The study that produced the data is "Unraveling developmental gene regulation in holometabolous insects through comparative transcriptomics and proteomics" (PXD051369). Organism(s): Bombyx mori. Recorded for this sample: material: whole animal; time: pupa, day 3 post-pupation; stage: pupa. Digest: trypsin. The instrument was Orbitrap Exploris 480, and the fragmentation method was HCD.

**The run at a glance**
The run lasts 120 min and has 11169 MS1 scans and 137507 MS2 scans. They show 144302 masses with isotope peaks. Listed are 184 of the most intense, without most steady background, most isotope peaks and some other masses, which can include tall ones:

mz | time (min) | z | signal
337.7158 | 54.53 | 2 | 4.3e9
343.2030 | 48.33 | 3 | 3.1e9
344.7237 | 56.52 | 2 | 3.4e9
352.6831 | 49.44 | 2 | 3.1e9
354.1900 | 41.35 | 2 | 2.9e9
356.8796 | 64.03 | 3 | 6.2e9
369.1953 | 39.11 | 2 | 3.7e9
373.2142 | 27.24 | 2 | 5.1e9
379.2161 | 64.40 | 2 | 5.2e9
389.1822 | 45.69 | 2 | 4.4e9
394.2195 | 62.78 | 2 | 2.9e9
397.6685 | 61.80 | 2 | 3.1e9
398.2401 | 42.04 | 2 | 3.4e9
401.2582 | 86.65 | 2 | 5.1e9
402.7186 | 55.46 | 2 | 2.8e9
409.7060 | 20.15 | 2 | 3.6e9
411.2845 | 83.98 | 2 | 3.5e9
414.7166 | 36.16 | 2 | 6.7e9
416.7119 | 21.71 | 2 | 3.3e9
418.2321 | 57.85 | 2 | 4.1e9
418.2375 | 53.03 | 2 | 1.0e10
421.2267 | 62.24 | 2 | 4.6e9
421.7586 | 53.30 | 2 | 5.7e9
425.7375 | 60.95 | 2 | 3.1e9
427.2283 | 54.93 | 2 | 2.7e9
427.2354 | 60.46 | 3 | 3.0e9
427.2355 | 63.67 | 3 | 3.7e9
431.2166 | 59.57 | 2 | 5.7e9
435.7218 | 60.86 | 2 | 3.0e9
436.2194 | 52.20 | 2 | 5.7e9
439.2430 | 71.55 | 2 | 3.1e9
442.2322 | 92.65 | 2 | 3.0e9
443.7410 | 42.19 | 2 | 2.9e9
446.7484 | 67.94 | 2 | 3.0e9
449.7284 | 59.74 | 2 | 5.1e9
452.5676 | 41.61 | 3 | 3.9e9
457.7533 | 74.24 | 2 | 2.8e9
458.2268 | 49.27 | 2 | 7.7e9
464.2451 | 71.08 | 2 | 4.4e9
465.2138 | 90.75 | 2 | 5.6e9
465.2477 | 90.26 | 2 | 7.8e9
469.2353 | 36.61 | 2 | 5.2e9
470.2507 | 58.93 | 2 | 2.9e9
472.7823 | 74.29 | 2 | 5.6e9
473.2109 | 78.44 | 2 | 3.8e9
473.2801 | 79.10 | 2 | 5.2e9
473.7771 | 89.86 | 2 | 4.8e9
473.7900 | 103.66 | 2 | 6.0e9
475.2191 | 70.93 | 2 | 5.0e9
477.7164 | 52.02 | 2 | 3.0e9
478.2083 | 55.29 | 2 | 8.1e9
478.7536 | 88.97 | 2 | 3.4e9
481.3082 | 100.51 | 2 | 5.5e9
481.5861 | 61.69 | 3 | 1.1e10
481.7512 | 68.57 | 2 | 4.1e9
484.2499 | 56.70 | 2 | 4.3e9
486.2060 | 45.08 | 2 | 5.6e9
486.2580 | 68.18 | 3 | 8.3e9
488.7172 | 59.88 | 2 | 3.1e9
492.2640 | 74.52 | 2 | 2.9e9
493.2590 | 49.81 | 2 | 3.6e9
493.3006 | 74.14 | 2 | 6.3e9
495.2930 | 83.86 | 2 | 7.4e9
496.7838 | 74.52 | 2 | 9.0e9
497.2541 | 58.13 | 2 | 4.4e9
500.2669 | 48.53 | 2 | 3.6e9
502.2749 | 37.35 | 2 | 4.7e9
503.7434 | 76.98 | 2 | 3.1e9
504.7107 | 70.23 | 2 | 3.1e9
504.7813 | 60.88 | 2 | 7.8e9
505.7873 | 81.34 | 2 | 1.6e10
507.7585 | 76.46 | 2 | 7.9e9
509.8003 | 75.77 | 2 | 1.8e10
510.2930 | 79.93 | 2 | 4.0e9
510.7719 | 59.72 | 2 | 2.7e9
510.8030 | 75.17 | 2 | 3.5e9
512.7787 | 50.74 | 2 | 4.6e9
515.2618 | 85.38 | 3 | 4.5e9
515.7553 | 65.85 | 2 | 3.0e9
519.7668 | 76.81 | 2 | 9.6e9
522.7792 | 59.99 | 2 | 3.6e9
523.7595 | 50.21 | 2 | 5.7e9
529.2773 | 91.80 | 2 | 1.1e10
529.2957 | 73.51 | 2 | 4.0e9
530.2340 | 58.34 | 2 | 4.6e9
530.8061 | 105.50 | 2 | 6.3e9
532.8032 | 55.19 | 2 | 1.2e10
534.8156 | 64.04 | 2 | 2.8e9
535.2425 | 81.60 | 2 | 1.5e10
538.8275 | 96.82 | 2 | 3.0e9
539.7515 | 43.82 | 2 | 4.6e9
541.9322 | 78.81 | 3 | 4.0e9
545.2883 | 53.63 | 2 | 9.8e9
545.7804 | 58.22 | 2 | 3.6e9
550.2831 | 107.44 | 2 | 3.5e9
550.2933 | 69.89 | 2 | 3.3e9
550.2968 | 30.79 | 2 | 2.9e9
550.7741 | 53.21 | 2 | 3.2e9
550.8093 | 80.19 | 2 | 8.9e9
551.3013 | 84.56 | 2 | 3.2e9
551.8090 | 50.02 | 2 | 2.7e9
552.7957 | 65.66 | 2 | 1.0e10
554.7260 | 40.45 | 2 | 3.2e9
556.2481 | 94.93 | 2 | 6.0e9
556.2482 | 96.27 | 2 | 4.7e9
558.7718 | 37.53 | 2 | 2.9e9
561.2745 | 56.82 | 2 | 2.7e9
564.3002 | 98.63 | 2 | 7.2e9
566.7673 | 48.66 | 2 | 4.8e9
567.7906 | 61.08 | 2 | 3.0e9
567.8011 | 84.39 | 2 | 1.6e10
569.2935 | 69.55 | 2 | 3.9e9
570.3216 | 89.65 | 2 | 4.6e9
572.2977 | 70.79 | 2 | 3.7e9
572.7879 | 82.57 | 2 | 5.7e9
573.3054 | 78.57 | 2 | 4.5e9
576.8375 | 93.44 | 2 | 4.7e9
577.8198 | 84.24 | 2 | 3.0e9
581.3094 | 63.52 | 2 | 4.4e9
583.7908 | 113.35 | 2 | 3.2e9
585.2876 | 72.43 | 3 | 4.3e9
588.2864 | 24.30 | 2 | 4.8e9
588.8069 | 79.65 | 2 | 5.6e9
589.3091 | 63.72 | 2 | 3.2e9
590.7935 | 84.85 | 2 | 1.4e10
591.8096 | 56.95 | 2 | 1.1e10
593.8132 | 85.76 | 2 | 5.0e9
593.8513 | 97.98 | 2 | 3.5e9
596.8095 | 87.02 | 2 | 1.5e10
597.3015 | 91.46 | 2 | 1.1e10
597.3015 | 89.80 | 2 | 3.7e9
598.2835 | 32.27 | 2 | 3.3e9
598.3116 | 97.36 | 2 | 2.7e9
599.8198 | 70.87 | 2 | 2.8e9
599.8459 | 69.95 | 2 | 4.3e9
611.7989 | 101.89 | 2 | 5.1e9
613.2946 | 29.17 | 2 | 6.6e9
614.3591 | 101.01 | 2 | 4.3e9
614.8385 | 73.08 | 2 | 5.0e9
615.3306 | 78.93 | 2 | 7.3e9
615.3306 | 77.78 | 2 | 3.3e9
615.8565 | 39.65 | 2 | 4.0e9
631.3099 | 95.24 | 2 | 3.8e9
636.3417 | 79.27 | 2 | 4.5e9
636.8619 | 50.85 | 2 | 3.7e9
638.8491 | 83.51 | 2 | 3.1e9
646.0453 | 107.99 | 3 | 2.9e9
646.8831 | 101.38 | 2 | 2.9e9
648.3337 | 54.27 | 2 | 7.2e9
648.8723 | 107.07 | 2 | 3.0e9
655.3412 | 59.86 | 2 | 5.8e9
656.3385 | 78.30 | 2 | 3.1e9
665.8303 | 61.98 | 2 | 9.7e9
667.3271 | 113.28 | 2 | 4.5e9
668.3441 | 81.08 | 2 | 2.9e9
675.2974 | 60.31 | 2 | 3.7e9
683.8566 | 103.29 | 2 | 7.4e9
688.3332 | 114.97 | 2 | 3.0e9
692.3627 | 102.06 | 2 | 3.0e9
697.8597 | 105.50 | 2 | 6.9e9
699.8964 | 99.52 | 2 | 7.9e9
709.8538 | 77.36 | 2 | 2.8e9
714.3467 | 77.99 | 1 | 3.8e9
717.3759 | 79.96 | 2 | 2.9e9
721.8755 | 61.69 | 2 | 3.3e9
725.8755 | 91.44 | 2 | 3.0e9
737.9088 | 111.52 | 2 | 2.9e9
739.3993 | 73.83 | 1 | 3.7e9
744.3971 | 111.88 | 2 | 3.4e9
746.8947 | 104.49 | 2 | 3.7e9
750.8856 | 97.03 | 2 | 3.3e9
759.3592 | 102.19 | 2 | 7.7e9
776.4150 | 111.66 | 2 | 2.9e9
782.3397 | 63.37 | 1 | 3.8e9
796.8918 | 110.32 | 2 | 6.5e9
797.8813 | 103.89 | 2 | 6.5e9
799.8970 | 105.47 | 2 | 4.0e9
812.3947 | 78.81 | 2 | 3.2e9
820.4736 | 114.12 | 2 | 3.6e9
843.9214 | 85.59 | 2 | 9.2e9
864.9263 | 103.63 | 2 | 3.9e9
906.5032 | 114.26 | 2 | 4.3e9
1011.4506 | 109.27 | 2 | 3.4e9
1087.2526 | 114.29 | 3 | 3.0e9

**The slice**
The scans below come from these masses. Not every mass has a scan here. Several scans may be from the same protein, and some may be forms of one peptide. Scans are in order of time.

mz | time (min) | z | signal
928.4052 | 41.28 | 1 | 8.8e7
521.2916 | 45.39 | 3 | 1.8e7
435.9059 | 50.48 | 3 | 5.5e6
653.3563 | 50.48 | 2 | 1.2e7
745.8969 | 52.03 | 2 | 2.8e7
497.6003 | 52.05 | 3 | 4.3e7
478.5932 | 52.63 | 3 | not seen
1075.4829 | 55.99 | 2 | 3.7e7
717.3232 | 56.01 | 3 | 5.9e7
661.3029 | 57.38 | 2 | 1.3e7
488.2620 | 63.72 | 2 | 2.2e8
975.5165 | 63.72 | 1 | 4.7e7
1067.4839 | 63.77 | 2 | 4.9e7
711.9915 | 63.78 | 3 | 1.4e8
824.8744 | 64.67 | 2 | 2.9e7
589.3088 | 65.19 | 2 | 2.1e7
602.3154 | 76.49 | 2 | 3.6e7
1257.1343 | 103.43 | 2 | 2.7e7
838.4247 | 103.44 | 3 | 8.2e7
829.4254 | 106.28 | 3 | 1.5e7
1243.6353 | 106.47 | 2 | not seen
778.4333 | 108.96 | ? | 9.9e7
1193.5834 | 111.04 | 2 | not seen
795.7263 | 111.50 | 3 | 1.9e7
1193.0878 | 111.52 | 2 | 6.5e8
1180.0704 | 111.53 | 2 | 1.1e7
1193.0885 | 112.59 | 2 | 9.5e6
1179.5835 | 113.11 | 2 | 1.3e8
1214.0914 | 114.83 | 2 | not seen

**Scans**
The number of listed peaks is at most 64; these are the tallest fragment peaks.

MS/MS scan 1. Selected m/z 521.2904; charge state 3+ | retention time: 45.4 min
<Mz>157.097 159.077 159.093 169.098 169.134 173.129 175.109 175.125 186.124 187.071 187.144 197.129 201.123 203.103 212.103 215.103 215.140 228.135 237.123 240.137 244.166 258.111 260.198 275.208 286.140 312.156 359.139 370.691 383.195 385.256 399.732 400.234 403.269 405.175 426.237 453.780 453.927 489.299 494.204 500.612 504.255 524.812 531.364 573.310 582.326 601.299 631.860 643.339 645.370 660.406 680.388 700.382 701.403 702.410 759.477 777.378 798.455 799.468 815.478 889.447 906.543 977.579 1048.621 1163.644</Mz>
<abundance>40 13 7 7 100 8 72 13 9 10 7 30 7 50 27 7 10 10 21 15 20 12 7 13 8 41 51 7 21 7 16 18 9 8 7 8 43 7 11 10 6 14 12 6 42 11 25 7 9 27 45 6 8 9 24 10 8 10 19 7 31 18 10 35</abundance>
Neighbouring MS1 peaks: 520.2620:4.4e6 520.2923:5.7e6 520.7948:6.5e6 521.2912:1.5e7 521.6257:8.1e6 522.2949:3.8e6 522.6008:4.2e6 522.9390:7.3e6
Ions assigned:
a2	175.109
b2	203.103
internal-DAA	258.111
y2	275.208
internal-VDA	286.140
internal-PVD	312.156
internal-PVDA	383.195
y3-H2O	385.256
y3	403.269
internal-DAAF	405.175
y7²⁺	453.780
y12³⁺	453.927
y8²⁺	489.299
y9²⁺	524.812
y4	531.364
y10²⁺	582.326
internal-PVDAAF	601.299
y11²⁺	631.860
y5	660.406
y12²⁺	680.388
y6	759.477
y7	906.543
y8	977.579
y9	1048.621
y10	1163.644
Sequences that fit: {"TTPVDAAFVEKQKK": "very high, 99%"}
Protein: Arylphorin (100862800, G9I6Y1)

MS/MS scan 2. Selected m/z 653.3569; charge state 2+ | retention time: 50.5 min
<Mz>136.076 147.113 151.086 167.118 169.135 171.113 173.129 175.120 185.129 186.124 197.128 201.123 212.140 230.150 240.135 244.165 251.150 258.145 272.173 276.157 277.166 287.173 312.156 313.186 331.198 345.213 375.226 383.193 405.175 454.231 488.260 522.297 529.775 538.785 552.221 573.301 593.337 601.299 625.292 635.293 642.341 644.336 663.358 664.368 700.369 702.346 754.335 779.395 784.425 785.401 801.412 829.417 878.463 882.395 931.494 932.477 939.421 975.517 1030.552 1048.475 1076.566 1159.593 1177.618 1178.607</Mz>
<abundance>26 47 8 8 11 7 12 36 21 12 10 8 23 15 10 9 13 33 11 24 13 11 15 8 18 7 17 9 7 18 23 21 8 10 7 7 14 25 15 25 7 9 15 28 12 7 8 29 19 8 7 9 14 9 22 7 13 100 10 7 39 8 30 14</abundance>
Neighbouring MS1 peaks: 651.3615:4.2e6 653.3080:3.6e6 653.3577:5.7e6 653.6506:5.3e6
Ions assigned:
y1	147.113
internal-PV-CO	169.135
internal-PV	197.128
b2-H2O	212.140
b2	230.150
y2-H2O	258.145
y2	276.157
internal-PVD	312.156
b3-H2O	313.186
b3	331.198
y3	375.226
internal-PVDA	383.193
internal-DAAF	405.175
internal-PVDAA	454.231
y9²⁺	488.260
y4	522.297
y10-H2O²⁺	529.775
y10²⁺	538.785
y5	593.337
internal-PVDAAF	601.299
b6	642.341
y6	664.368
y7	779.395
b8	784.425
y8	878.463
b9	931.494
y9	975.517
b10	1030.552
y10	1076.566
b11	1159.593
y11	1177.618
Sequences that fit: {"KTTPVDAAFVEK": "very high, 99%"}
Protein: Arylphorin (100862800, G9I6Y1)

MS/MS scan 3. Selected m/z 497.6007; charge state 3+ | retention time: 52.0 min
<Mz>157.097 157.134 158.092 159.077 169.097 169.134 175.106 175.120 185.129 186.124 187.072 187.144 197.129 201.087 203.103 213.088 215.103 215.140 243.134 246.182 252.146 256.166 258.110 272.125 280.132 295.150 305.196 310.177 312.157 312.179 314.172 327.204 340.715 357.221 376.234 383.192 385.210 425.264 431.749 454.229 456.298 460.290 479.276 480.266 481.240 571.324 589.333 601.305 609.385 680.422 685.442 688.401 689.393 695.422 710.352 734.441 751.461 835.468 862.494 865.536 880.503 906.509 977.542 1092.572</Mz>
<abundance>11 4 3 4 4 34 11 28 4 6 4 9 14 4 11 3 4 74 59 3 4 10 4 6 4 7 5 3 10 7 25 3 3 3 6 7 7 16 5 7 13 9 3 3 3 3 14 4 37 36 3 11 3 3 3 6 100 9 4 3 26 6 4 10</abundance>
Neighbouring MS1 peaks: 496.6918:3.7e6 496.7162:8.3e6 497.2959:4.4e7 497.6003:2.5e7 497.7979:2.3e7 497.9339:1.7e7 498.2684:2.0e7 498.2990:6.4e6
Ions assigned:
a2	175.106
b2	203.103
y3	460.290
y8-H2O²⁺	480.266
y4-H2O	571.324
y4	589.333
y5	688.401
y6	835.468
y7	906.509
y8	977.542
y9	1092.572
Sequences that fit: {"TTPVDAAFVEK(cam)QK": "very low, 35%", "other": "moderate, 65%"}
Protein: Arylphorin (100862800, G9I6Y1), if the peptide is right

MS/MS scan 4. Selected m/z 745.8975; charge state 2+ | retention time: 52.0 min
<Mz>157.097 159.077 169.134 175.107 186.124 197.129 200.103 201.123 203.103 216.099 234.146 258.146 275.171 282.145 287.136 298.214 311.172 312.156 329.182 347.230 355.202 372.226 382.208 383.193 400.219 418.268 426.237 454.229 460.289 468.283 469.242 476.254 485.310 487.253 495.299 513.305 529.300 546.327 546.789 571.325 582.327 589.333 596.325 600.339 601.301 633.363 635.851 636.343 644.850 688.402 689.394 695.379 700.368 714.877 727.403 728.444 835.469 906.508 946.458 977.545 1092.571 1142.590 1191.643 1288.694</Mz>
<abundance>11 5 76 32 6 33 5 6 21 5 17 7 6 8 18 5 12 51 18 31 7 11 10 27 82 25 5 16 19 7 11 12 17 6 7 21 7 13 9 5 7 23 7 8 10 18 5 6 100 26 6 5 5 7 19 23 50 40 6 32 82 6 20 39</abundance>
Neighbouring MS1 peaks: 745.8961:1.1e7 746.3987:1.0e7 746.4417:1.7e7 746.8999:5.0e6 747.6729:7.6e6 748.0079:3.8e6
Compared with scan 1, this peptide measures about 71.07 Da lighter. The peaks in common include scan 1's b2. Shifted by that mass: that scan's y4 to 460.289 (y3 here), y5 to 589.333 (y4 here), y6 to 688.402 (y5 here), y7 to 835.469 (y6 here), y8 to 906.508 (y7 here).
Ions assigned:
internal-PV-CO	169.134
a2	175.107
internal-PV	197.129
b2	203.103
y2-NH3	258.146
y2	275.171
b3-H2O	282.145
internal-PVD	312.156
internal-PVDA	383.193
internal-PVDAA	454.229
y3	460.289
y9²⁺	546.789
y4-H2O	571.325
y4	589.333
y10²⁺	596.325
internal-PVDAAF	601.301
y11-H2O²⁺	635.851
y11-NH3²⁺	636.343
y11²⁺	644.850
y5	688.402
y12²⁺	695.379
y6	835.469
y7	906.508
y8	977.545
y9	1092.571
y10	1191.643
y11	1288.694
Sequences that fit: {"TTPVDAAFVEK(cam)QK": "moderate, 75%", "other": "very low, 25%"}
Protein: Arylphorin (100862800, G9I6Y1), if the peptide is right

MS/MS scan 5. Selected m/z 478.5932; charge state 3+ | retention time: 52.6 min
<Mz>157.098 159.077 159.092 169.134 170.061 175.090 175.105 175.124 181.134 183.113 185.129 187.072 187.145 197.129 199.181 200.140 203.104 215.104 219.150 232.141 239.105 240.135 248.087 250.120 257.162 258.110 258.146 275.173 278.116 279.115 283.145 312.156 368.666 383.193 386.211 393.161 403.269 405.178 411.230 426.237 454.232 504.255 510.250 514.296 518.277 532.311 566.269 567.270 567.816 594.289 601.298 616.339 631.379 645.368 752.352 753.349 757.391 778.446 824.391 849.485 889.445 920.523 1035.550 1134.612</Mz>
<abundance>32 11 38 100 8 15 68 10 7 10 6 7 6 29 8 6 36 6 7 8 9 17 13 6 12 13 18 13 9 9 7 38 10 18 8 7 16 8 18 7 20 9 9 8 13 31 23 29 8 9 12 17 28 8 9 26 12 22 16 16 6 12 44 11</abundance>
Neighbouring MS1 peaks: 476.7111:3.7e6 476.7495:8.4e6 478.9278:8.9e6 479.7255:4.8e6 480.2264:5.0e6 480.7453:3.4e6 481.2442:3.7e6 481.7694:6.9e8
Against scan 1, this peptide measures about 128.09 Da lighter. Recurring here: scan 1's b2. Shifted by that mass: that scan's y3 to 275.173 (y2 here), y4 to 403.269 (y3 here), y5 to 532.311 (y4 here), y6 to 631.379 (y5 here), y7 to 778.446 (y6 here).
Ions assigned:
a2	175.105
b2	203.104
y2-H2O	257.162
internal-DAA	258.110
y2-NH3	258.146
y2	275.173
internal-PVD	312.156
internal-PVDA	383.193
y3	403.269
internal-DAAF	405.178
y11³⁺	411.230
internal-PVDAA	454.232
y4-H2O	514.296
y9²⁺	518.277
y4	532.311
b6-H2O	567.270
y10²⁺	567.816
internal-PVDAAF	601.298
y11²⁺	616.339
y5	631.379
y6	778.446
y7	849.485
y8	920.523
y9	1035.550
y10	1134.612
Sequences that fit: {"TTPVDAAFVEKQK": "very high, 99%"}
Protein: Arylphorin (100862800, G9I6Y1)

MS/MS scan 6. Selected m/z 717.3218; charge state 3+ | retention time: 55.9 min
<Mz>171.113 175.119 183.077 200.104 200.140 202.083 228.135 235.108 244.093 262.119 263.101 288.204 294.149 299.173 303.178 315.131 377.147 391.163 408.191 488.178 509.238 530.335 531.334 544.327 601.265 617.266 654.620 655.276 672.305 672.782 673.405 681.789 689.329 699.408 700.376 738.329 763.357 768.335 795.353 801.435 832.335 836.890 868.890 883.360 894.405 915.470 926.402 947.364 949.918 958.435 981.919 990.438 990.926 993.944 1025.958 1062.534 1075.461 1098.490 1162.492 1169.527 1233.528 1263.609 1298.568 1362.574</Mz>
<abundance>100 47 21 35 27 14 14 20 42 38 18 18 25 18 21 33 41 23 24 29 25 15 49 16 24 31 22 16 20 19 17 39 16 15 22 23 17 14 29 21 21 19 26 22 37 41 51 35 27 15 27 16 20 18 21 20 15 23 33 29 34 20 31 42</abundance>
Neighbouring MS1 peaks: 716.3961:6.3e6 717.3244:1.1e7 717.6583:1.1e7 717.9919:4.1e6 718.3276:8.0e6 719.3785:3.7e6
Ions assigned:
b2	171.113
internal-AQ	200.104
internal-NI-CO	200.140
internal-NI	228.135
internal-QD	244.093
internal-FN	262.119
y2	294.149
b3	299.173
internal-AQD	315.131
internal-DFN	377.147
y3-NH3	391.163
y3	408.191
y4	509.238
y10²⁺	617.266
y5-NH3	655.276
y5	672.305
y11-H2O²⁺	672.782
y11²⁺	681.789
y12²⁺	738.329
y13-CH4SO²⁺	763.357
y6-CH4SO	768.335
y13²⁺	795.353
y6	832.335
y14-CH4SO²⁺	836.890
y14²⁺	868.890
y7-CH4SO	883.360
y15-CH4SO²⁺	894.405
y15²⁺	926.402
y7	947.364
y16-CH4SO²⁺	958.435
y16-NH3²⁺	981.919
y16²⁺	990.438
y17-CH4SO²⁺	993.944
y17²⁺	1025.958
y8	1075.461
y9-CH4SO	1098.490
y9	1162.492
y10-CH4SO	1169.527
y10	1233.528
y11-CH4SO	1298.568
y11	1362.574
Sequences that fit: {"VAQDFNIEASKDC(cam)YTNM(ox)K": "very high, 99%"}
Protein: Arylphorin (100862800, G9I6Y1)

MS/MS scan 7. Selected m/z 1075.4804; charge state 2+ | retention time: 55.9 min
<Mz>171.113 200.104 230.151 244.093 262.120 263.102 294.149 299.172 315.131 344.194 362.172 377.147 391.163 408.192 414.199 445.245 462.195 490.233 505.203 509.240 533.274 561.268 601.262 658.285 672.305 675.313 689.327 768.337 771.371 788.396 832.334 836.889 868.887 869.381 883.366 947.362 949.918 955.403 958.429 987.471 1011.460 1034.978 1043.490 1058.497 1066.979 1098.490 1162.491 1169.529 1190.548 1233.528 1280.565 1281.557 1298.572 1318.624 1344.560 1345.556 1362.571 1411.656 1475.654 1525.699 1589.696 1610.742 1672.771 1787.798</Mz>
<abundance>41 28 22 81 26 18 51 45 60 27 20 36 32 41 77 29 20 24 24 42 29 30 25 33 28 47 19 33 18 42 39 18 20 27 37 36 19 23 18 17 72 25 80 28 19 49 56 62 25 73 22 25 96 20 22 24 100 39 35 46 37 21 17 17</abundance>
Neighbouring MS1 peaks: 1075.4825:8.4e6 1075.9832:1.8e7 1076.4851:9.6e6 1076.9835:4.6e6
Same neutral mass as scan 6, at another charge and at about the same time. Shared peaks include that scan's y4, y5, y6, y7, y9, y10, y11 and y14²⁺.
Ions assigned:
b2	171.113
internal-AQ	200.104
y2-CH4SO	230.151
internal-QD	244.093
internal-FN	262.120
internal-DF	263.102
y2	294.149
b3	299.172
internal-AQD	315.131
y3-CH4SO	344.194
internal-DFN	377.147
y3-NH3	391.163
y3	408.192
b4	414.199
y4-CH4SO	445.245
internal-DFNI	490.233
internal-QDFN	505.203
y4	509.240
a5	533.274
b5	561.268
b6-NH3	658.285
y5	672.305
b6	675.313
y6-CH4SO	768.337
b7-NH3	771.371
b7	788.396
y6	832.334
y14-CH4SO²⁺	836.889
y14²⁺	868.887
y14²⁺+i	869.381
y7-CH4SO	883.366
y7	947.362
y8-CH4SO	1011.460
precursor-CH4SO²⁺	1043.490
precursor-NH3²⁺	1066.979
y9-CH4SO	1098.490
y9	1162.491
y10-CH4SO	1169.529
y10	1233.528
y11-CH4SO	1298.572
b12	1318.624
y11-H2O	1344.560
y11-H2O+i	1345.556
y11	1362.571
y12-CH4SO	1411.656
y12	1475.654
y13-CH4SO	1525.699
y13	1589.696
y14-CH4SO	1672.771
y15-CH4SO	1787.798
Sequences that fit: {"VAQDFNIEASKDC(cam)YTNM(ox)K": "very high, 99%"}
Protein: Arylphorin (100862800, G9I6Y1)

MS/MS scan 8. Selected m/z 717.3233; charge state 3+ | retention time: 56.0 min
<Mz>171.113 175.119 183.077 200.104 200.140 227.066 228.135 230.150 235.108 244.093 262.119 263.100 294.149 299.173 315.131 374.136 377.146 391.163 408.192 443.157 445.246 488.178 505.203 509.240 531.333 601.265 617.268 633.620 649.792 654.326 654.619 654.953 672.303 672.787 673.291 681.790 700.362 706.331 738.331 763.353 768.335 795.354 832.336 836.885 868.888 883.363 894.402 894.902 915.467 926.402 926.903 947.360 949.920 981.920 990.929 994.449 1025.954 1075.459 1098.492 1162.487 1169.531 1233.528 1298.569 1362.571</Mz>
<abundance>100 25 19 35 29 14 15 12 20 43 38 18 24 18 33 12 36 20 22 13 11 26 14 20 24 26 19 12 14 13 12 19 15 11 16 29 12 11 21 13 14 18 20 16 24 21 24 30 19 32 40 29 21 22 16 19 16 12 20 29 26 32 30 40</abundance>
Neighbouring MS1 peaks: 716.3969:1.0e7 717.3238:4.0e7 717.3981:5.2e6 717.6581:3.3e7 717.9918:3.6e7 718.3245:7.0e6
Same neutral mass as scan 7, in a different charge state and at about the same time. Shared peaks include scan 7's y4, y5, y6, y7, y9, y10, y11 and y14²⁺.
Ions assigned:
b2	171.113
y2-CH4SO	230.150
y2	294.149
b3	299.173
internal-AQD	315.131
internal-DFN	377.146
y3-NH3	391.163
y3	408.192
internal-QDFN	505.203
y4	509.240
y10²⁺	617.268
y11-CH4SO²⁺	649.792
y5	672.303
y11-H2O²⁺	672.787
y11-H2O²⁺+i	673.291
y11²⁺	681.790
y12-CH4SO²⁺	706.331
y12²⁺	738.331
y13-CH4SO²⁺	763.353
y6-CH4SO	768.335
y13²⁺	795.354
y6	832.336
y14-CH4SO²⁺	836.885
y14²⁺	868.888
y7-CH4SO	883.363
y15-CH4SO²⁺	894.402
y15-CH4SO²⁺+i	894.902
y15²⁺	926.402
y15²⁺+i	926.903
y7	947.360
y16-NH3²⁺	981.920
y17²⁺	1025.954
y8	1075.459
y9-CH4SO	1098.492
y9	1162.487
y10-CH4SO	1169.531
y10	1233.528
y11-CH4SO	1298.569
y11	1362.571
Sequences that fit: {"VAQDFNIEASKDC(cam)YTNM(ox)K": "very high, 99%"}
Protein: Arylphorin (100862800, G9I6Y1)

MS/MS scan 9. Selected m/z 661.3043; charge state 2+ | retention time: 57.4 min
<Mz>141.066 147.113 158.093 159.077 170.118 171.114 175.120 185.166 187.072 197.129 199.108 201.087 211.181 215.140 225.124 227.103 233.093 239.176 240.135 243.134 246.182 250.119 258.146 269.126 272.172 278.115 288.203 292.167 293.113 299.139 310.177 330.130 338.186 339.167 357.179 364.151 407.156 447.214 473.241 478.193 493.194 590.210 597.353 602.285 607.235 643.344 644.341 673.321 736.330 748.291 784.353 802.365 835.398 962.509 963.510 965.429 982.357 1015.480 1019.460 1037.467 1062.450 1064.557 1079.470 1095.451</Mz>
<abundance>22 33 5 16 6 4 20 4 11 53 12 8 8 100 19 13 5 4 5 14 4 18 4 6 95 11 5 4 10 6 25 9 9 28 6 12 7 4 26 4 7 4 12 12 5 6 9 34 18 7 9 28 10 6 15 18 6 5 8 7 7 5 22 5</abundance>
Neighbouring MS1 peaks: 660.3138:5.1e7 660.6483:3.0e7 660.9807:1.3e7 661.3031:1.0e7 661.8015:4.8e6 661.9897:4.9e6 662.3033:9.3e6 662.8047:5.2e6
Ions assigned:
y1	147.113
internal-EA	201.087
a2	215.140
b2-H2O	225.124
b2	243.134
internal-NY-CO	250.119
internal-NY	278.115
y2-H2O	292.167
internal-YE	293.113
y2	310.177
internal-EAE	330.130
b3-H2O	339.167
b3	357.179
internal-YEA	364.151
internal-NYE	407.156
y3	473.241
internal-NYEA	478.193
internal-YEAE	493.194
y4	602.285
y5	673.321
y6-H2O	784.353
y6	802.365
y7	965.429
y8-NH3	1062.450
y8	1079.470
Sequences that fit: {"EINYEAEYYK": "very high, 99%"}
Protein: Arylphorin (100862800, G9I6Y1)

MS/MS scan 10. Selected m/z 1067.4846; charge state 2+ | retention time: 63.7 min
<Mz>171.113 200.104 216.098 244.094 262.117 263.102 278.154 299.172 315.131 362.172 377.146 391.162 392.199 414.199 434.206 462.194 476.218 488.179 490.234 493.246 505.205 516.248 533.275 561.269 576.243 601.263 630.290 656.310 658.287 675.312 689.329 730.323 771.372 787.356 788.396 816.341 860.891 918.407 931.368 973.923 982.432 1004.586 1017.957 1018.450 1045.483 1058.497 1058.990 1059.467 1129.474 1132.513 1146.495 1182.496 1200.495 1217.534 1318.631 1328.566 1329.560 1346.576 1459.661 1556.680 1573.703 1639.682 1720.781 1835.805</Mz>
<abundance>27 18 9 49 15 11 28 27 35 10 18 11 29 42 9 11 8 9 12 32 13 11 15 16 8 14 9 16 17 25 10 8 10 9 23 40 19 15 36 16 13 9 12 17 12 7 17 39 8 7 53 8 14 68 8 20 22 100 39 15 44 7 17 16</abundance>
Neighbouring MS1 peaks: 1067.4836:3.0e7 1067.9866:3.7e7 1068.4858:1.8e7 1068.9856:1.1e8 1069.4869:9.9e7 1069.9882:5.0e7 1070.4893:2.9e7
Compared with scan 6, the neutral mass is about 15.99 Da lighter. The peaks in common include that scan's b2 and b3. Moved by the same mass: that scan's y2 to 278.154, y3 to 392.199, y4 to 493.246, y5 to 656.310, y6 to 816.341.
Ions assigned:
b2	171.113
internal-AQ	200.104
internal-TN	216.098
internal-QD	244.094
internal-FN	262.117
internal-DF	263.102
y2	278.154
b3	299.172
internal-AQD	315.131
internal-DFN	377.146
internal-QDF	391.162
y3	392.199
b4	414.199
y4-NH3	476.218
internal-DFNI	490.234
y4	493.246
internal-QDFN	505.205
a5	533.275
b5	561.269
y5	656.310
b6-NH3	658.287
b6	675.312
b7-NH3	771.372
y13²⁺	787.356
b7	788.396
y6	816.341
y14²⁺	860.891
y15²⁺	918.407
y7	931.368
y16-NH3²⁺	973.923
y16²⁺	982.432
y17²⁺	1017.957
y17²⁺+i	1018.450
y8	1059.467
y9-NH3	1129.474
y9	1146.495
y10	1217.534
b12	1318.631
y11-H2O	1328.566
y11-NH3	1329.560
y11	1346.576
y12	1459.661
y13-NH3	1556.680
y13	1573.703
y14	1720.781
y15	1835.805
Sequences that fit: {"VAQDFNIEASKDC(cam)YTNMK": "very high, 99%"}
Protein: Arylphorin (100862800, G9I6Y1)

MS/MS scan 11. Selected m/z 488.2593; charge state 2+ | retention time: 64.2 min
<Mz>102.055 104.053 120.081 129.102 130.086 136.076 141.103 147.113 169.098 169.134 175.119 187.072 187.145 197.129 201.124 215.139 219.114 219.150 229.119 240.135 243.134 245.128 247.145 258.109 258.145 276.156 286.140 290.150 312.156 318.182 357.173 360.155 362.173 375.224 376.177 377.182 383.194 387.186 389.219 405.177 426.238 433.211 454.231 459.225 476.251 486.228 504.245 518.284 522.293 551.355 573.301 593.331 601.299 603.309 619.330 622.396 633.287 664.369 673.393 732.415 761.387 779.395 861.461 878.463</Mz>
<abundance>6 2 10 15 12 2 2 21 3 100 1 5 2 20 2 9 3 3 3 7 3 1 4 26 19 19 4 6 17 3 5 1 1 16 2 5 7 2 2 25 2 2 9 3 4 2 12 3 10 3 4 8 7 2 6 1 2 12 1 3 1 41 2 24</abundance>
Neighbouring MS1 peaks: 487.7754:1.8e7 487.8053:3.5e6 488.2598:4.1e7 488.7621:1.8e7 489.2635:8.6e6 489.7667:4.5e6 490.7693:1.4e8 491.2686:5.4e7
Against scan 2, the neutral mass is about 330.20 Da lighter. The peaks in common include that scan's y1, y2, y3, y4, y5, y6, y7 and y8. Moved by the same mass: scan 2's b8 to 454.231 (b5 here), b9 to 601.299 (b6 here).
Ions assigned:
immonium E	102.055
immonium F	120.081
y1-H2O	129.102
y1-NH3	130.086
y1	147.113
a2	169.134
internal-DA	187.072
b2	197.129
internal-VE-CO	201.124
internal-AF	219.114
internal-FV-CO	219.150
internal-VE	229.119
internal-FV	247.145
internal-DAA	258.109
y2-H2O	258.145
y2	276.156
internal-VDA	286.140
internal-AAF	290.150
b3	312.156
internal-AFV	318.182
y3	375.224
b4	383.194
internal-AAFV	389.219
internal-DAAF	405.177
a5	426.238
b5	454.231
y4	522.293
a6	573.301
y5	593.331
b6	601.299
y6	664.369
y7-H2O	761.387
y7	779.395
y8	878.463
Sequences that fit: {"PVDAAFVEK": "very high, 99%"}
Protein: Arylphorin (100862800, G9I6Y1)

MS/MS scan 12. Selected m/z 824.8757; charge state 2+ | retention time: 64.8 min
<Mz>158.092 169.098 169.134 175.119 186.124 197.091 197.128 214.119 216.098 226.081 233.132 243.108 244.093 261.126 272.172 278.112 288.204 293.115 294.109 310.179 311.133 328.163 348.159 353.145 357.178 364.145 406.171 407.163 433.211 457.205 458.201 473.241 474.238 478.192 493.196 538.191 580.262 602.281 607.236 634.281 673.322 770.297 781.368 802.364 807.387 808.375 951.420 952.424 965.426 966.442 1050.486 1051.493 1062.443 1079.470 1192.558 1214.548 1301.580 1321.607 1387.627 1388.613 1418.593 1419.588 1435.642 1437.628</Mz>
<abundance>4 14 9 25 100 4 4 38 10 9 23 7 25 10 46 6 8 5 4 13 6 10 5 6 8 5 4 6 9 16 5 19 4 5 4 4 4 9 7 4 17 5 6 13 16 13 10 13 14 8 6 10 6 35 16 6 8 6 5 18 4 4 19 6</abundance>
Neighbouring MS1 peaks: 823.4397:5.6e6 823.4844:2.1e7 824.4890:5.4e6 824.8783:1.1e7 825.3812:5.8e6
Relative to scan 9, the neutral mass is about 327.14 Da heavier. Recurring here: that scan's y2, y3, y4, y5, y6, y7 and y8.
Ions assigned:
a2	186.124
b2-NH3	197.091
b2	214.119
internal-NE-CO	216.098
internal-NE-H2O	226.081
internal-NE	244.093
internal-NY	278.112
internal-YE	293.115
y2	310.179
b3-NH3	311.133
b3	328.163
internal-NEI	357.178
b4	457.205
y3	473.241
internal-NYEA	478.192
internal-YEAE	493.196
y4	602.281
y5	673.322
y6	802.364
y7	965.426
y8-NH3	1062.443
y8	1079.470
y9	1192.558
y10	1321.607
y11	1435.642
Sequences that fit: {"NVNEINYEAEYYK": "very high, 99%"}
Protein: Arylphorin (100862800, G9I6Y1)

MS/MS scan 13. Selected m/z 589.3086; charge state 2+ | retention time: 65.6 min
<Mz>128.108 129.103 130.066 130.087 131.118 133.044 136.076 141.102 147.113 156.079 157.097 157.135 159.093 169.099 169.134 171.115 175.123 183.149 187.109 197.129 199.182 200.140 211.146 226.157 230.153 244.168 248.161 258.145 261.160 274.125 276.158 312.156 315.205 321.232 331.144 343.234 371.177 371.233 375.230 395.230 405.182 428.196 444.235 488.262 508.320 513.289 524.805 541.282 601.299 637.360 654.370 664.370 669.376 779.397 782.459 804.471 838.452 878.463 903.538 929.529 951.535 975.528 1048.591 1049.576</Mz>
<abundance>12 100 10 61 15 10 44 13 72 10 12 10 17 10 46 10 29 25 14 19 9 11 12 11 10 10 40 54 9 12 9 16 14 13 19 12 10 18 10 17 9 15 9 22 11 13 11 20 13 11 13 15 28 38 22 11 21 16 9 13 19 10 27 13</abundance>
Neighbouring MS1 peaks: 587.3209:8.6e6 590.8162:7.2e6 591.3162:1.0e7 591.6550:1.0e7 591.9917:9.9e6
Compared with scan 2, this peptide measures about 128.10 Da lighter. The peaks in common include scan 2's y1, y2, y3, y6, y7, y8, y9 and y9²⁺.
Ions assigned:
y1-H2O	129.103
y1-NH3	130.087
y1	147.113
y2-H2O	258.145
y2	276.158
internal-PVD	312.156
y3	375.230
internal-DAAF	405.182
y9²⁺	488.262
internal-PVDAAF	601.299
y6	664.370
y7	779.397
y8	878.463
y9	975.528
Sequences that fit: {"TTPVDAAFVEK": "very high, 99%"}
Protein: Arylphorin (100862800, G9I6Y1)
Looks chimeric with: KPLC(cam)GIIFTK/2 at m/z 588.84, with b2 226.157, y2 248.161, y3 395.230, b6 669.376, b7 782.459, y7 838.452, b8 929.529, y8 951.535, y9 1048.591

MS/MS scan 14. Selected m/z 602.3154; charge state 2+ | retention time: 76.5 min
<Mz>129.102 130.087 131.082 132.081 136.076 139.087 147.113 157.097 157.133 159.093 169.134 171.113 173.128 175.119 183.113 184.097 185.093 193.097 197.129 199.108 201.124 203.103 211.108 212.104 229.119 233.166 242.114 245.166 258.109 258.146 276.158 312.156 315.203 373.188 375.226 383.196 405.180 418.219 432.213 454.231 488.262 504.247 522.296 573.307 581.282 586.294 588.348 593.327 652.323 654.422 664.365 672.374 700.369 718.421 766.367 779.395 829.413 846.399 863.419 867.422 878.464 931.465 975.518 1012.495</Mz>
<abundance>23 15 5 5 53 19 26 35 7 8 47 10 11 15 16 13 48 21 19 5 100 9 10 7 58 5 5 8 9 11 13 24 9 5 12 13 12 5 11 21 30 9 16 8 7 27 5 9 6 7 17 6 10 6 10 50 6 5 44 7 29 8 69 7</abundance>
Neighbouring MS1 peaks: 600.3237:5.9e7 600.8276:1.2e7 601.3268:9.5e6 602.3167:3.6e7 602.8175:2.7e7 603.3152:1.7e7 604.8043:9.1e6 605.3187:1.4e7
Against scan 13, this peptide measures about 26.01 Da heavier. Recurring here: scan 13's y1, y2, y3, y6, y7, y8, y9 and y9²⁺.
Ions assigned:
y1-H2O	129.102
y1-NH3	130.087
y1	147.113
internal-PV-CO	169.134
internal-TP-CO	171.113
internal-PV	197.129
internal-TP	199.108
a2	201.124
b2-H2O	211.108
b2	229.119
internal-DAA	258.109
y2-H2O	258.146
y2	276.158
internal-PVD	312.156
y3	375.226
internal-PVDA	383.196
internal-DAAF	405.180
internal-PVDAA	454.231
y9²⁺	488.262
y4	522.296
y5	593.327
y6	664.365
y7	779.395
b8	829.413
y8	878.464
y9	975.518
Sequences that fit: {"(+26)-TTPVDAAFVEK": "moderate, 75%", "other": "very low, 25%"}
Protein: Arylphorin (100862800, G9I6Y1), if the peptide is right

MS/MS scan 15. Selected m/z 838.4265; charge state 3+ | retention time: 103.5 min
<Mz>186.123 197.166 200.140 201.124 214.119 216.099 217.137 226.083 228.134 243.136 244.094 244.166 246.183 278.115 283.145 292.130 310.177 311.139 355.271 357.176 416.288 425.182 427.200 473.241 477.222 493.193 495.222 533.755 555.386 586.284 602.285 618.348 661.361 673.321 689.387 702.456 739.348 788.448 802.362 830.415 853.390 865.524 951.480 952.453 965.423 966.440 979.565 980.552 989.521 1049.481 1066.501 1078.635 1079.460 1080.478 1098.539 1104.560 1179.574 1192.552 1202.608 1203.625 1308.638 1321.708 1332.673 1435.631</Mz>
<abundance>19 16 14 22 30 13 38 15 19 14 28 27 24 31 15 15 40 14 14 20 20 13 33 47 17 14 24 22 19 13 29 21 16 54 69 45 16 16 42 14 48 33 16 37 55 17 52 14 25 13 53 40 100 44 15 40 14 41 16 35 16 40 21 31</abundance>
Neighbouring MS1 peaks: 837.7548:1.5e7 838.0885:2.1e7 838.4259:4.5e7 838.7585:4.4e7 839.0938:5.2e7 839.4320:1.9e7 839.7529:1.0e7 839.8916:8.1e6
Against scan 12, the neutral mass is about 864.52 Da heavier. The peaks in common include scan 12's y3, y4, y5, y6, y7, y8, y9 and y11. Moved by the same mass: scan 12's b2 to 1078.635 (b9 here), b4 to 1321.708 (b11 here).
Ions assigned:
y2	310.177
b3	355.271
internal-NEI	357.176
internal-FYN	425.182
y3	473.241
internal-YEAE	493.193
b5	555.386
y4	602.285
b11²⁺	661.361
y5	673.321
b6	702.456
y6	802.362
b7	865.524
y7	965.423
b8	979.565
b9	1078.635
y8	1079.460
y9	1192.552
b11	1321.708
y11	1435.631
Sequences that fit: {"KILSLFYNVNEINYEAEYYK": "very high, 99%"}
Protein: Arylphorin (100862800, G9I6Y1)

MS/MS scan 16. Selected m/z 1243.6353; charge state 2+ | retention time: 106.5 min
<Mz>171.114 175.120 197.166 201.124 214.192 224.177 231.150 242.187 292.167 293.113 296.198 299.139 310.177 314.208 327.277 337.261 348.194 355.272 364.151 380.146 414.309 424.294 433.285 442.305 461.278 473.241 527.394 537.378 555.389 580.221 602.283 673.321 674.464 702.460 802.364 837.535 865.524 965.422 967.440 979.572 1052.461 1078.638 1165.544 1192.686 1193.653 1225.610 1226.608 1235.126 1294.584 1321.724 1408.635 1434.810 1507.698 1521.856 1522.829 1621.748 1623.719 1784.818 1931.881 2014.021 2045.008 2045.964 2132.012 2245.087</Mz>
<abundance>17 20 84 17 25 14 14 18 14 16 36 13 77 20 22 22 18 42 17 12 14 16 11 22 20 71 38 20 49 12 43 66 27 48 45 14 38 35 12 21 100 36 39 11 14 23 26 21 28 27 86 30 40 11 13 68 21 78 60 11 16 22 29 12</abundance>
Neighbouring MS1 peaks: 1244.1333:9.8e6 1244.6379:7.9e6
Ions assigned:
internal-LS	201.124
a2	214.192
b2-H2O	224.177
b2	242.187
y2-H2O	292.167
internal-YE	293.113
internal-ILS-H2O	296.198
y2	310.177
internal-ILS	314.208
a3	327.277
b3-H2O	337.261
internal-SLF	348.194
b3	355.272
internal-YEA	364.151
internal-SYE	380.146
a4	414.309
b4-H2O	424.294
b4	442.305
internal-LSLF	461.278
y3	473.241
a5	527.394
b5-H2O	537.378
b5	555.389
y4	602.283
y5	673.321
a6	674.464
b6	702.460
y6	802.364
b7	865.524
y7	965.422
b8	979.572
y8	1052.461
b9	1078.638
y9	1165.544
b10	1192.686
precursor-NH3²⁺	1235.126
y10	1294.584
b11	1321.724
y11	1408.635
b12	1434.810
y12	1507.698
b13	1521.856
y13	1621.748
y14	1784.818
y15	1931.881
b17	2014.021
y17	2132.012
y18	2245.087
Sequences that fit: {"KILSLFYNVNEISYEAEYYK": "very high, 99%"}
Protein: a variant or close relative of Arylphorin (100862800, G9I6Y1)

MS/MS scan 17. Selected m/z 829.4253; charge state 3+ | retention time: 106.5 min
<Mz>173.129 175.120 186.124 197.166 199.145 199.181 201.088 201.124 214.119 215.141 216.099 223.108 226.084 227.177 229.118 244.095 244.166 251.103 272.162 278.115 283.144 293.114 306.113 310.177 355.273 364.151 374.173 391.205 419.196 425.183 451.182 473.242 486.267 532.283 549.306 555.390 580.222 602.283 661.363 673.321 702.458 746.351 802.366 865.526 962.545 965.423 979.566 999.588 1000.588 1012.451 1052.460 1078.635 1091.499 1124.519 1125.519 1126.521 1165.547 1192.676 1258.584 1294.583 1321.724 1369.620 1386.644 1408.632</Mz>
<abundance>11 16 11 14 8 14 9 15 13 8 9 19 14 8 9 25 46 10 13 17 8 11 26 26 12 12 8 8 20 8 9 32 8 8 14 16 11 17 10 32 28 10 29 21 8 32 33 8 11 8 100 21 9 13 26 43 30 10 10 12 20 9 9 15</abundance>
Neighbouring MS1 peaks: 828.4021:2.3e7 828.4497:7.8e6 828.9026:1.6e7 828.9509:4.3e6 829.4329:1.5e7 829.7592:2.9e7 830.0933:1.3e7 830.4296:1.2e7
The same neutral mass as scan 16, at another charge and at about the same time. Recurring here: that scan's y4, y5, y6, y7, y8, y9, y10 and y11.
Ions assigned:
internal-LS-CO	173.129
internal-NV-CO	186.124
internal-IL-CO	199.181
internal-EA	201.088
internal-LS	201.124
internal-NV	214.119
internal-NE-CO	216.099
internal-SY-CO	223.108
internal-NE-H2O	226.084
internal-IL	227.177
internal-NE	244.095
internal-SY	251.103
internal-YN	278.115
internal-YE	293.114
y2	310.177
b3	355.273
internal-YEA	364.151
internal-FYN	425.183
internal-SYEA	451.182
y3	473.242
b5	555.390
y4	602.283
b11²⁺	661.363
y5	673.321
b6	702.458
y6	802.366
b7	865.526
b8-NH3	962.545
y7	965.423
b8	979.566
y8	1052.460
b9	1078.635
y9	1165.547
b10	1192.676
y10	1294.583
b11	1321.724
y11	1408.632
Sequences that fit: {"KILSLFYNVNEISYEAEYYK": "very high, 99%"}
Protein: a variant or close relative of Arylphorin (100862800, G9I6Y1)

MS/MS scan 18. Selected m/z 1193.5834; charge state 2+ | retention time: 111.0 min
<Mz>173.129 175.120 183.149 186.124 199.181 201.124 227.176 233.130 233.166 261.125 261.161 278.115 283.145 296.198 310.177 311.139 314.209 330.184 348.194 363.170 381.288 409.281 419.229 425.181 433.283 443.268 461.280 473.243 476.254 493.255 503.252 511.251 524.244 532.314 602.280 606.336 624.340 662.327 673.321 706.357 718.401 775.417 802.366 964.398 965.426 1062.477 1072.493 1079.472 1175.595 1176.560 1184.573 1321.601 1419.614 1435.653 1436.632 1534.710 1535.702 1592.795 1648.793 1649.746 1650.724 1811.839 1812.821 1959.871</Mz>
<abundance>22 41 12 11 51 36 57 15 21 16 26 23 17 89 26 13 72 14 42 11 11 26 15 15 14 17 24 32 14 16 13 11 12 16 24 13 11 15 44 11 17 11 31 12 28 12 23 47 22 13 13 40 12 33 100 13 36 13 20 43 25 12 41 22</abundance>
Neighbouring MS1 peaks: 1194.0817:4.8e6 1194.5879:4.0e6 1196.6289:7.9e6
Relative to scan 15, the neutral mass is about 127.11 Da lighter. Recurring here: scan 15's y2, y3, y4, y5, y6, y7 and y8.
Ions assigned:
internal-LS-CO	173.129
a2	199.181
internal-LS	201.124
b2	227.176
internal-LF-CO	233.166
internal-LF	261.161
internal-YN	278.115
internal-FY-CO	283.145
b3-H2O	296.198
y2	310.177
internal-FY	311.139
b3	314.209
internal-SLF-H2O	330.184
internal-SLF	348.194
b4-H2O	409.281
internal-FYN	425.181
internal-LSLF	461.280
y3	473.243
y4	602.280
y5	673.321
y6	802.366
y7	965.426
y8	1079.472
precursor-H2O²⁺	1184.573
y10	1321.601
y11-NH3	1419.614
y11	1436.632
y12	1535.702
y13	1649.746
y14	1812.821
y15	1959.871
Sequences that fit: {"ILSLFYNVN(deam)EINYEAEYYK": "high, 95%"}
Protein: Arylphorin (100862800, G9I6Y1)

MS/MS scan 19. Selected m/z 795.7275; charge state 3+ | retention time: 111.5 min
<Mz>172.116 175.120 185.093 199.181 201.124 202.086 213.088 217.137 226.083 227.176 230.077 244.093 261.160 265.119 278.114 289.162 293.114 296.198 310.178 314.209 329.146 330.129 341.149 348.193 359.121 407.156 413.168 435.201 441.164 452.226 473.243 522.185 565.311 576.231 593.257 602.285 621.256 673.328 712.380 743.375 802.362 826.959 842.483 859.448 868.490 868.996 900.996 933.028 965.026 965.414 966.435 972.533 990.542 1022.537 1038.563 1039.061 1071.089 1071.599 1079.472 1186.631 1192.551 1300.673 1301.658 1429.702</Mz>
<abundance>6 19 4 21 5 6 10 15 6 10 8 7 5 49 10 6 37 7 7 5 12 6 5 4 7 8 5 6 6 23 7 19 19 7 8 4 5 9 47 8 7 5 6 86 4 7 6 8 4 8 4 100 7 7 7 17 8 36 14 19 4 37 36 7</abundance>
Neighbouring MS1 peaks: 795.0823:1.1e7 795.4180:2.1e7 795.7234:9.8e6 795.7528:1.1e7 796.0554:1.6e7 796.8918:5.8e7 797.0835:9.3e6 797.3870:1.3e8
Compared with scan 18, the neutral mass is about 0.99 Da lighter. Recurring here: scan 18's b3, y2, y3, y4, y5, y6, y7 and y8.
Ions assigned:
a2	199.181
b2	227.176
b3-H2O	296.198
y2	310.178
b3	314.209
y3	473.243
y4	602.285
y5	673.328
y6	802.362
y7	965.414
y8	1079.472
y9	1192.551
Sequences that fit: {"ILSLFYNVNEINYEAEYYK": "high, 90%"}
Protein: Arylphorin (100862800, G9I6Y1)

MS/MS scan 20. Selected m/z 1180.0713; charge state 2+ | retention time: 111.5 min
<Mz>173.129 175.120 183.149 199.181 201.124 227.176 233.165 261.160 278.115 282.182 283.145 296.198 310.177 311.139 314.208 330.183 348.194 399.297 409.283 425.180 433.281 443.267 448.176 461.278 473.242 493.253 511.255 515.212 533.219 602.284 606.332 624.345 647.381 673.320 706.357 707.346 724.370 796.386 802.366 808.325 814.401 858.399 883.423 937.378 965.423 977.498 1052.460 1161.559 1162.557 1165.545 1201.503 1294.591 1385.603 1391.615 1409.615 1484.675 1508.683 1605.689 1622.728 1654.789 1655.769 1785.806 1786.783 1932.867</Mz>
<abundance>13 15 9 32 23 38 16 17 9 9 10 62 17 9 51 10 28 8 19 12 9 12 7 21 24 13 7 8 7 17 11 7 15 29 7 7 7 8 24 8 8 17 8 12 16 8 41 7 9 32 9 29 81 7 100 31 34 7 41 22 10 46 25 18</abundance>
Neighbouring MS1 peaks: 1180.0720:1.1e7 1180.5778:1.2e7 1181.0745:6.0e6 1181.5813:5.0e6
Compared with scan 17, the neutral mass is about 127.13 Da lighter. The peaks in common include that scan's y3, y4, y5, y6, y7, y8, y9 and y10.
Ions assigned:
internal-LS-CO	173.129
a2	199.181
internal-LS	201.124
b2	227.176
internal-LF-CO	233.165
internal-LF	261.160
internal-YN	278.115
internal-FY-CO	283.145
b3-H2O	296.198
y2	310.177
internal-FY	311.139
b3	314.208
internal-SLF-H2O	330.183
internal-SLF	348.194
b4-H2O	409.283
internal-LSLF	461.278
y3	473.242
internal-SLFY	511.255
y4	602.284
y5	673.320
y6	802.366
y7	965.423
y8	1052.460
y9	1165.545
y10	1294.591
y11-H2O	1391.615
y11	1409.615
y12	1508.683
y13-NH3	1605.689
y13	1622.728
y14	1785.806
y15	1932.867
Sequences that fit: {"ILSLFYNVN(deam)EISYEAEYYK": "very high, 99%"}
Protein: a variant or close relative of Arylphorin (100862800, G9I6Y1)

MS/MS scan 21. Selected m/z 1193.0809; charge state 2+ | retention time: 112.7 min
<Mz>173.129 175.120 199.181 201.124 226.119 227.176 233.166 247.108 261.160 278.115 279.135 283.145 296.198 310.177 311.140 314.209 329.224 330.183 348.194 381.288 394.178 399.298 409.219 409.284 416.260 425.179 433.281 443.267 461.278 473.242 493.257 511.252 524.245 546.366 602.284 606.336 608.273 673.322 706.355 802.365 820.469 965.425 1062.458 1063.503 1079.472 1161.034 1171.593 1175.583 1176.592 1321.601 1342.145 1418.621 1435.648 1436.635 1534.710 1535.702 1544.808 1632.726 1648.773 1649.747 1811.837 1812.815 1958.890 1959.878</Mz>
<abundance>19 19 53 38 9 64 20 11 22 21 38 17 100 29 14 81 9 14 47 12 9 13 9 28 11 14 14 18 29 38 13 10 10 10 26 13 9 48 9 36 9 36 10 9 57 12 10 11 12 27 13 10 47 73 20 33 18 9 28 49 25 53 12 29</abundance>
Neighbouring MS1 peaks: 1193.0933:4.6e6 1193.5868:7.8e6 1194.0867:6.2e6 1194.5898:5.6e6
The same neutral mass as scan 19, at another charge. The peaks in common include scan 19's b3, y2, y3, y4, y5, y6, y7 and y8.
Ions assigned:
internal-LS-CO	173.129
a2	199.181
internal-LS	201.124
b2	227.176
internal-LF-CO	233.166
internal-LF	261.160
internal-YN	278.115
internal-FY-CO	283.145
b3-H2O	296.198
y2	310.177
internal-FY	311.140
b3	314.209
internal-SLF-H2O	330.183
internal-SLF	348.194
b4-H2O	409.284
internal-LSLF	461.278
y3	473.242
y4	602.284
y5	673.322
y6	802.365
y7	965.425
y8	1079.472
b10-NH3	1176.592
y10	1321.601
y11-NH3	1418.621
y11	1435.648
y12	1534.710
y12+i	1535.702
y15	1958.890
Sequences that fit: {"ILSLFYNVNEINYEAEYYK": "high, 90%"}
Protein: Arylphorin (100862800, G9I6Y1)

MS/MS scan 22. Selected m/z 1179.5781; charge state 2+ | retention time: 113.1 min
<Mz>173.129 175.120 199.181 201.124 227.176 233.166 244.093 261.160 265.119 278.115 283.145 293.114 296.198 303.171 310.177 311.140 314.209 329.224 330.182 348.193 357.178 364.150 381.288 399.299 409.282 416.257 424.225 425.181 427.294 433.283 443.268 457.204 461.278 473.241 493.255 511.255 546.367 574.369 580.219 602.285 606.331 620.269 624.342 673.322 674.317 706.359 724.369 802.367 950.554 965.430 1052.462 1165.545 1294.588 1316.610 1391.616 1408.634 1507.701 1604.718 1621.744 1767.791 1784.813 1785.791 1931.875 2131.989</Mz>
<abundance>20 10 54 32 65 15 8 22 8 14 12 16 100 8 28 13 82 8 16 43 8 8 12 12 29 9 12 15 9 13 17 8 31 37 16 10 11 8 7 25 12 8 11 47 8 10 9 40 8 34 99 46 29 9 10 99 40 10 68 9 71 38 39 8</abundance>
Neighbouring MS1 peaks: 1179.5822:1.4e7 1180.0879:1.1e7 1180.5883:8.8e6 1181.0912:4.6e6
Relative to scan 20, the neutral mass is about 0.99 Da lighter. Recurring here: scan 20's y3, y4, y5, y6, y7, y8, y9 and y10. Shifted by that mass: that scan's y11 to 1408.634, y12 to 1507.701, y13 to 1621.744, y14 to 1784.813, y15 to 1931.875.
Ions assigned:
internal-LS-CO	173.129
a2	199.181
internal-LS	201.124
b2	227.176
internal-LF-CO	233.166
internal-NE	244.093
internal-LF	261.160
internal-YE-CO	265.119
internal-YN	278.115
internal-FY-CO	283.145
internal-YE	293.114
b3-H2O	296.198
y2	310.177
internal-FY	311.140
b3	314.209
internal-SLF-H2O	330.182
internal-SLF	348.193
internal-NEI	357.178
internal-YEA	364.150
a4	399.299
b4-H2O	409.282
internal-LFY	424.225
internal-FYN	425.181
b4	427.294
internal-NVNE	457.204
internal-LSLF	461.278
y3	473.241
internal-SLFY	511.255
y4	602.285
y5	673.322
y6	802.367
y7	965.430
y8	1052.462
y9	1165.545
y10	1294.588
y11-NH3	1391.616
y11	1408.634
y12	1507.701
y13-NH3	1604.718
y13	1621.744
y14-NH3	1767.791
y14	1784.813
y15	1931.875
y17	2131.989
Sequences that fit: {"ILSLFYNVNEISYEAEYYK": "very high, 99%"}
Protein: a variant or close relative of Arylphorin (100862800, G9I6Y1)

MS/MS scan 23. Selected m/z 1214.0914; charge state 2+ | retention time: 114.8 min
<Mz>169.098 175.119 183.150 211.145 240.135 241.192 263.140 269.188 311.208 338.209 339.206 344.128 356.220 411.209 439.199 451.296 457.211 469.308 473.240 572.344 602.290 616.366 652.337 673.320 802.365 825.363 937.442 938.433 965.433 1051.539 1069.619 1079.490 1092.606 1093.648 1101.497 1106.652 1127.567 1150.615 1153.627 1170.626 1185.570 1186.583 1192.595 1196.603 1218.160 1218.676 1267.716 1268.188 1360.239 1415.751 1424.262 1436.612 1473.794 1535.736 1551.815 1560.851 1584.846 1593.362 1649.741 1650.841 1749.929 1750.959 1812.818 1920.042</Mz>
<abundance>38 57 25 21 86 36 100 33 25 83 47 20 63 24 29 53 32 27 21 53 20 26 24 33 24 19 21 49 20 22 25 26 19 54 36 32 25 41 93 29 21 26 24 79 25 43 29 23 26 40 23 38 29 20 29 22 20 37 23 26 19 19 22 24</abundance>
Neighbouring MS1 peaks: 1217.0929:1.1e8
Compared with scan 19, this peptide measures about 42.01 Da heavier. Recurring here: that scan's y3, y4, y5, y6, y7 and y8. Moved by the same mass: scan 19's b2 to 269.188, b3 to 356.220.
Ions assigned:
a2	241.192
b2	269.188
b3-H2O	338.209
b3	356.220
b4-H2O	451.296
b4	469.308
y3	473.240
y4	602.290
b5	616.366
y5	673.320
y6	802.365
y7	965.433
y8	1079.490
y18-H2O²⁺	1127.567
Sequences that fit: {"(ac)-ILSLFYNVNEINYEAEYYK": "high, 90%"}
Protein: Arylphorin (100862800, G9I6Y1)

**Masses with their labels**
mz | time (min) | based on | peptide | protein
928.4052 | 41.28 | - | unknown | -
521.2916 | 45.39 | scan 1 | TTPVDAAFVEKQKK | Arylphorin (G9I6Y1)
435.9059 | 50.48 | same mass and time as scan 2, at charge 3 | KTTPVDAAFVEK | Arylphorin (G9I6Y1)
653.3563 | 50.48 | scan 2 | KTTPVDAAFVEK | Arylphorin (G9I6Y1)
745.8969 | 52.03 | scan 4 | TTPVDAAFVEK(cam)QK (uncertain) | Arylphorin (G9I6Y1), if the peptide is right
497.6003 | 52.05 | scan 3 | TTPVDAAFVEK(cam)QK (only a guess) | Arylphorin (G9I6Y1), if the peptide is right
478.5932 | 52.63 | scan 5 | TTPVDAAFVEKQK | Arylphorin (G9I6Y1)
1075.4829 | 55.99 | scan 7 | VAQDFNIEASKDC(cam)YTNM(ox)K | Arylphorin (G9I6Y1)
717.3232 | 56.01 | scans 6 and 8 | VAQDFNIEASKDC(cam)YTNM(ox)K | Arylphorin (G9I6Y1)
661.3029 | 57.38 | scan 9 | EINYEAEYYK | Arylphorin (G9I6Y1)
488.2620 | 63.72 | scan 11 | PVDAAFVEK | Arylphorin (G9I6Y1)
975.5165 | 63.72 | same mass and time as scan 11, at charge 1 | PVDAAFVEK | Arylphorin (G9I6Y1)
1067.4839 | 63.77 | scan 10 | VAQDFNIEASKDC(cam)YTNMK | Arylphorin (G9I6Y1)
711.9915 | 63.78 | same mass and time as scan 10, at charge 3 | VAQDFNIEASKDC(cam)YTNMK | Arylphorin (G9I6Y1)
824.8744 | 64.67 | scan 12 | NVNEINYEAEYYK | Arylphorin (G9I6Y1)
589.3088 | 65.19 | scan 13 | TTPVDAAFVEK | Arylphorin (G9I6Y1)
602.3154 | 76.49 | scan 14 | (+26)-TTPVDAAFVEK (uncertain) | Arylphorin (G9I6Y1), if the peptide is right
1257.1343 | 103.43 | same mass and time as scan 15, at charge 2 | KILSLFYNVNEINYEAEYYK | Arylphorin (G9I6Y1)
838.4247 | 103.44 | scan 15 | KILSLFYNVNEINYEAEYYK | Arylphorin (G9I6Y1)
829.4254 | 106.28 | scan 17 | KILSLFYNVNEISYEAEYYK | a variant or close relative of Arylphorin (G9I6Y1)
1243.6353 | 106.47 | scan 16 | KILSLFYNVNEISYEAEYYK | a variant or close relative of Arylphorin (G9I6Y1)
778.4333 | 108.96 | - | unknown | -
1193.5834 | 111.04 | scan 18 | ILSLFYNVN(deam)EINYEAEYYK | Arylphorin (G9I6Y1)
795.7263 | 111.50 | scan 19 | ILSLFYNVNEINYEAEYYK | Arylphorin (G9I6Y1)
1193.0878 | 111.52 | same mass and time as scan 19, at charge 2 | ILSLFYNVNEINYEAEYYK | Arylphorin (G9I6Y1)
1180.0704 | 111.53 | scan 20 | ILSLFYNVN(deam)EISYEAEYYK | a variant or close relative of Arylphorin (G9I6Y1)
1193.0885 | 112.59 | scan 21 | ILSLFYNVNEINYEAEYYK | Arylphorin (G9I6Y1)
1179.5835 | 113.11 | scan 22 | ILSLFYNVNEISYEAEYYK | a variant or close relative of Arylphorin (G9I6Y1)
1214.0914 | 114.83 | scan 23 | (ac)-ILSLFYNVNEINYEAEYYK | Arylphorin (G9I6Y1)

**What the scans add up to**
- Scans 1, 2, 5, 6, 7, 8, 9, 10, 11, 12, 13, 15, 16, 17, 18, 19, 20, 21, 22 and 23: 12 peptides of Arylphorin (100862800, G9I6Y1) or of its close relatives. Scans 3, 4 and 14 may belong here too.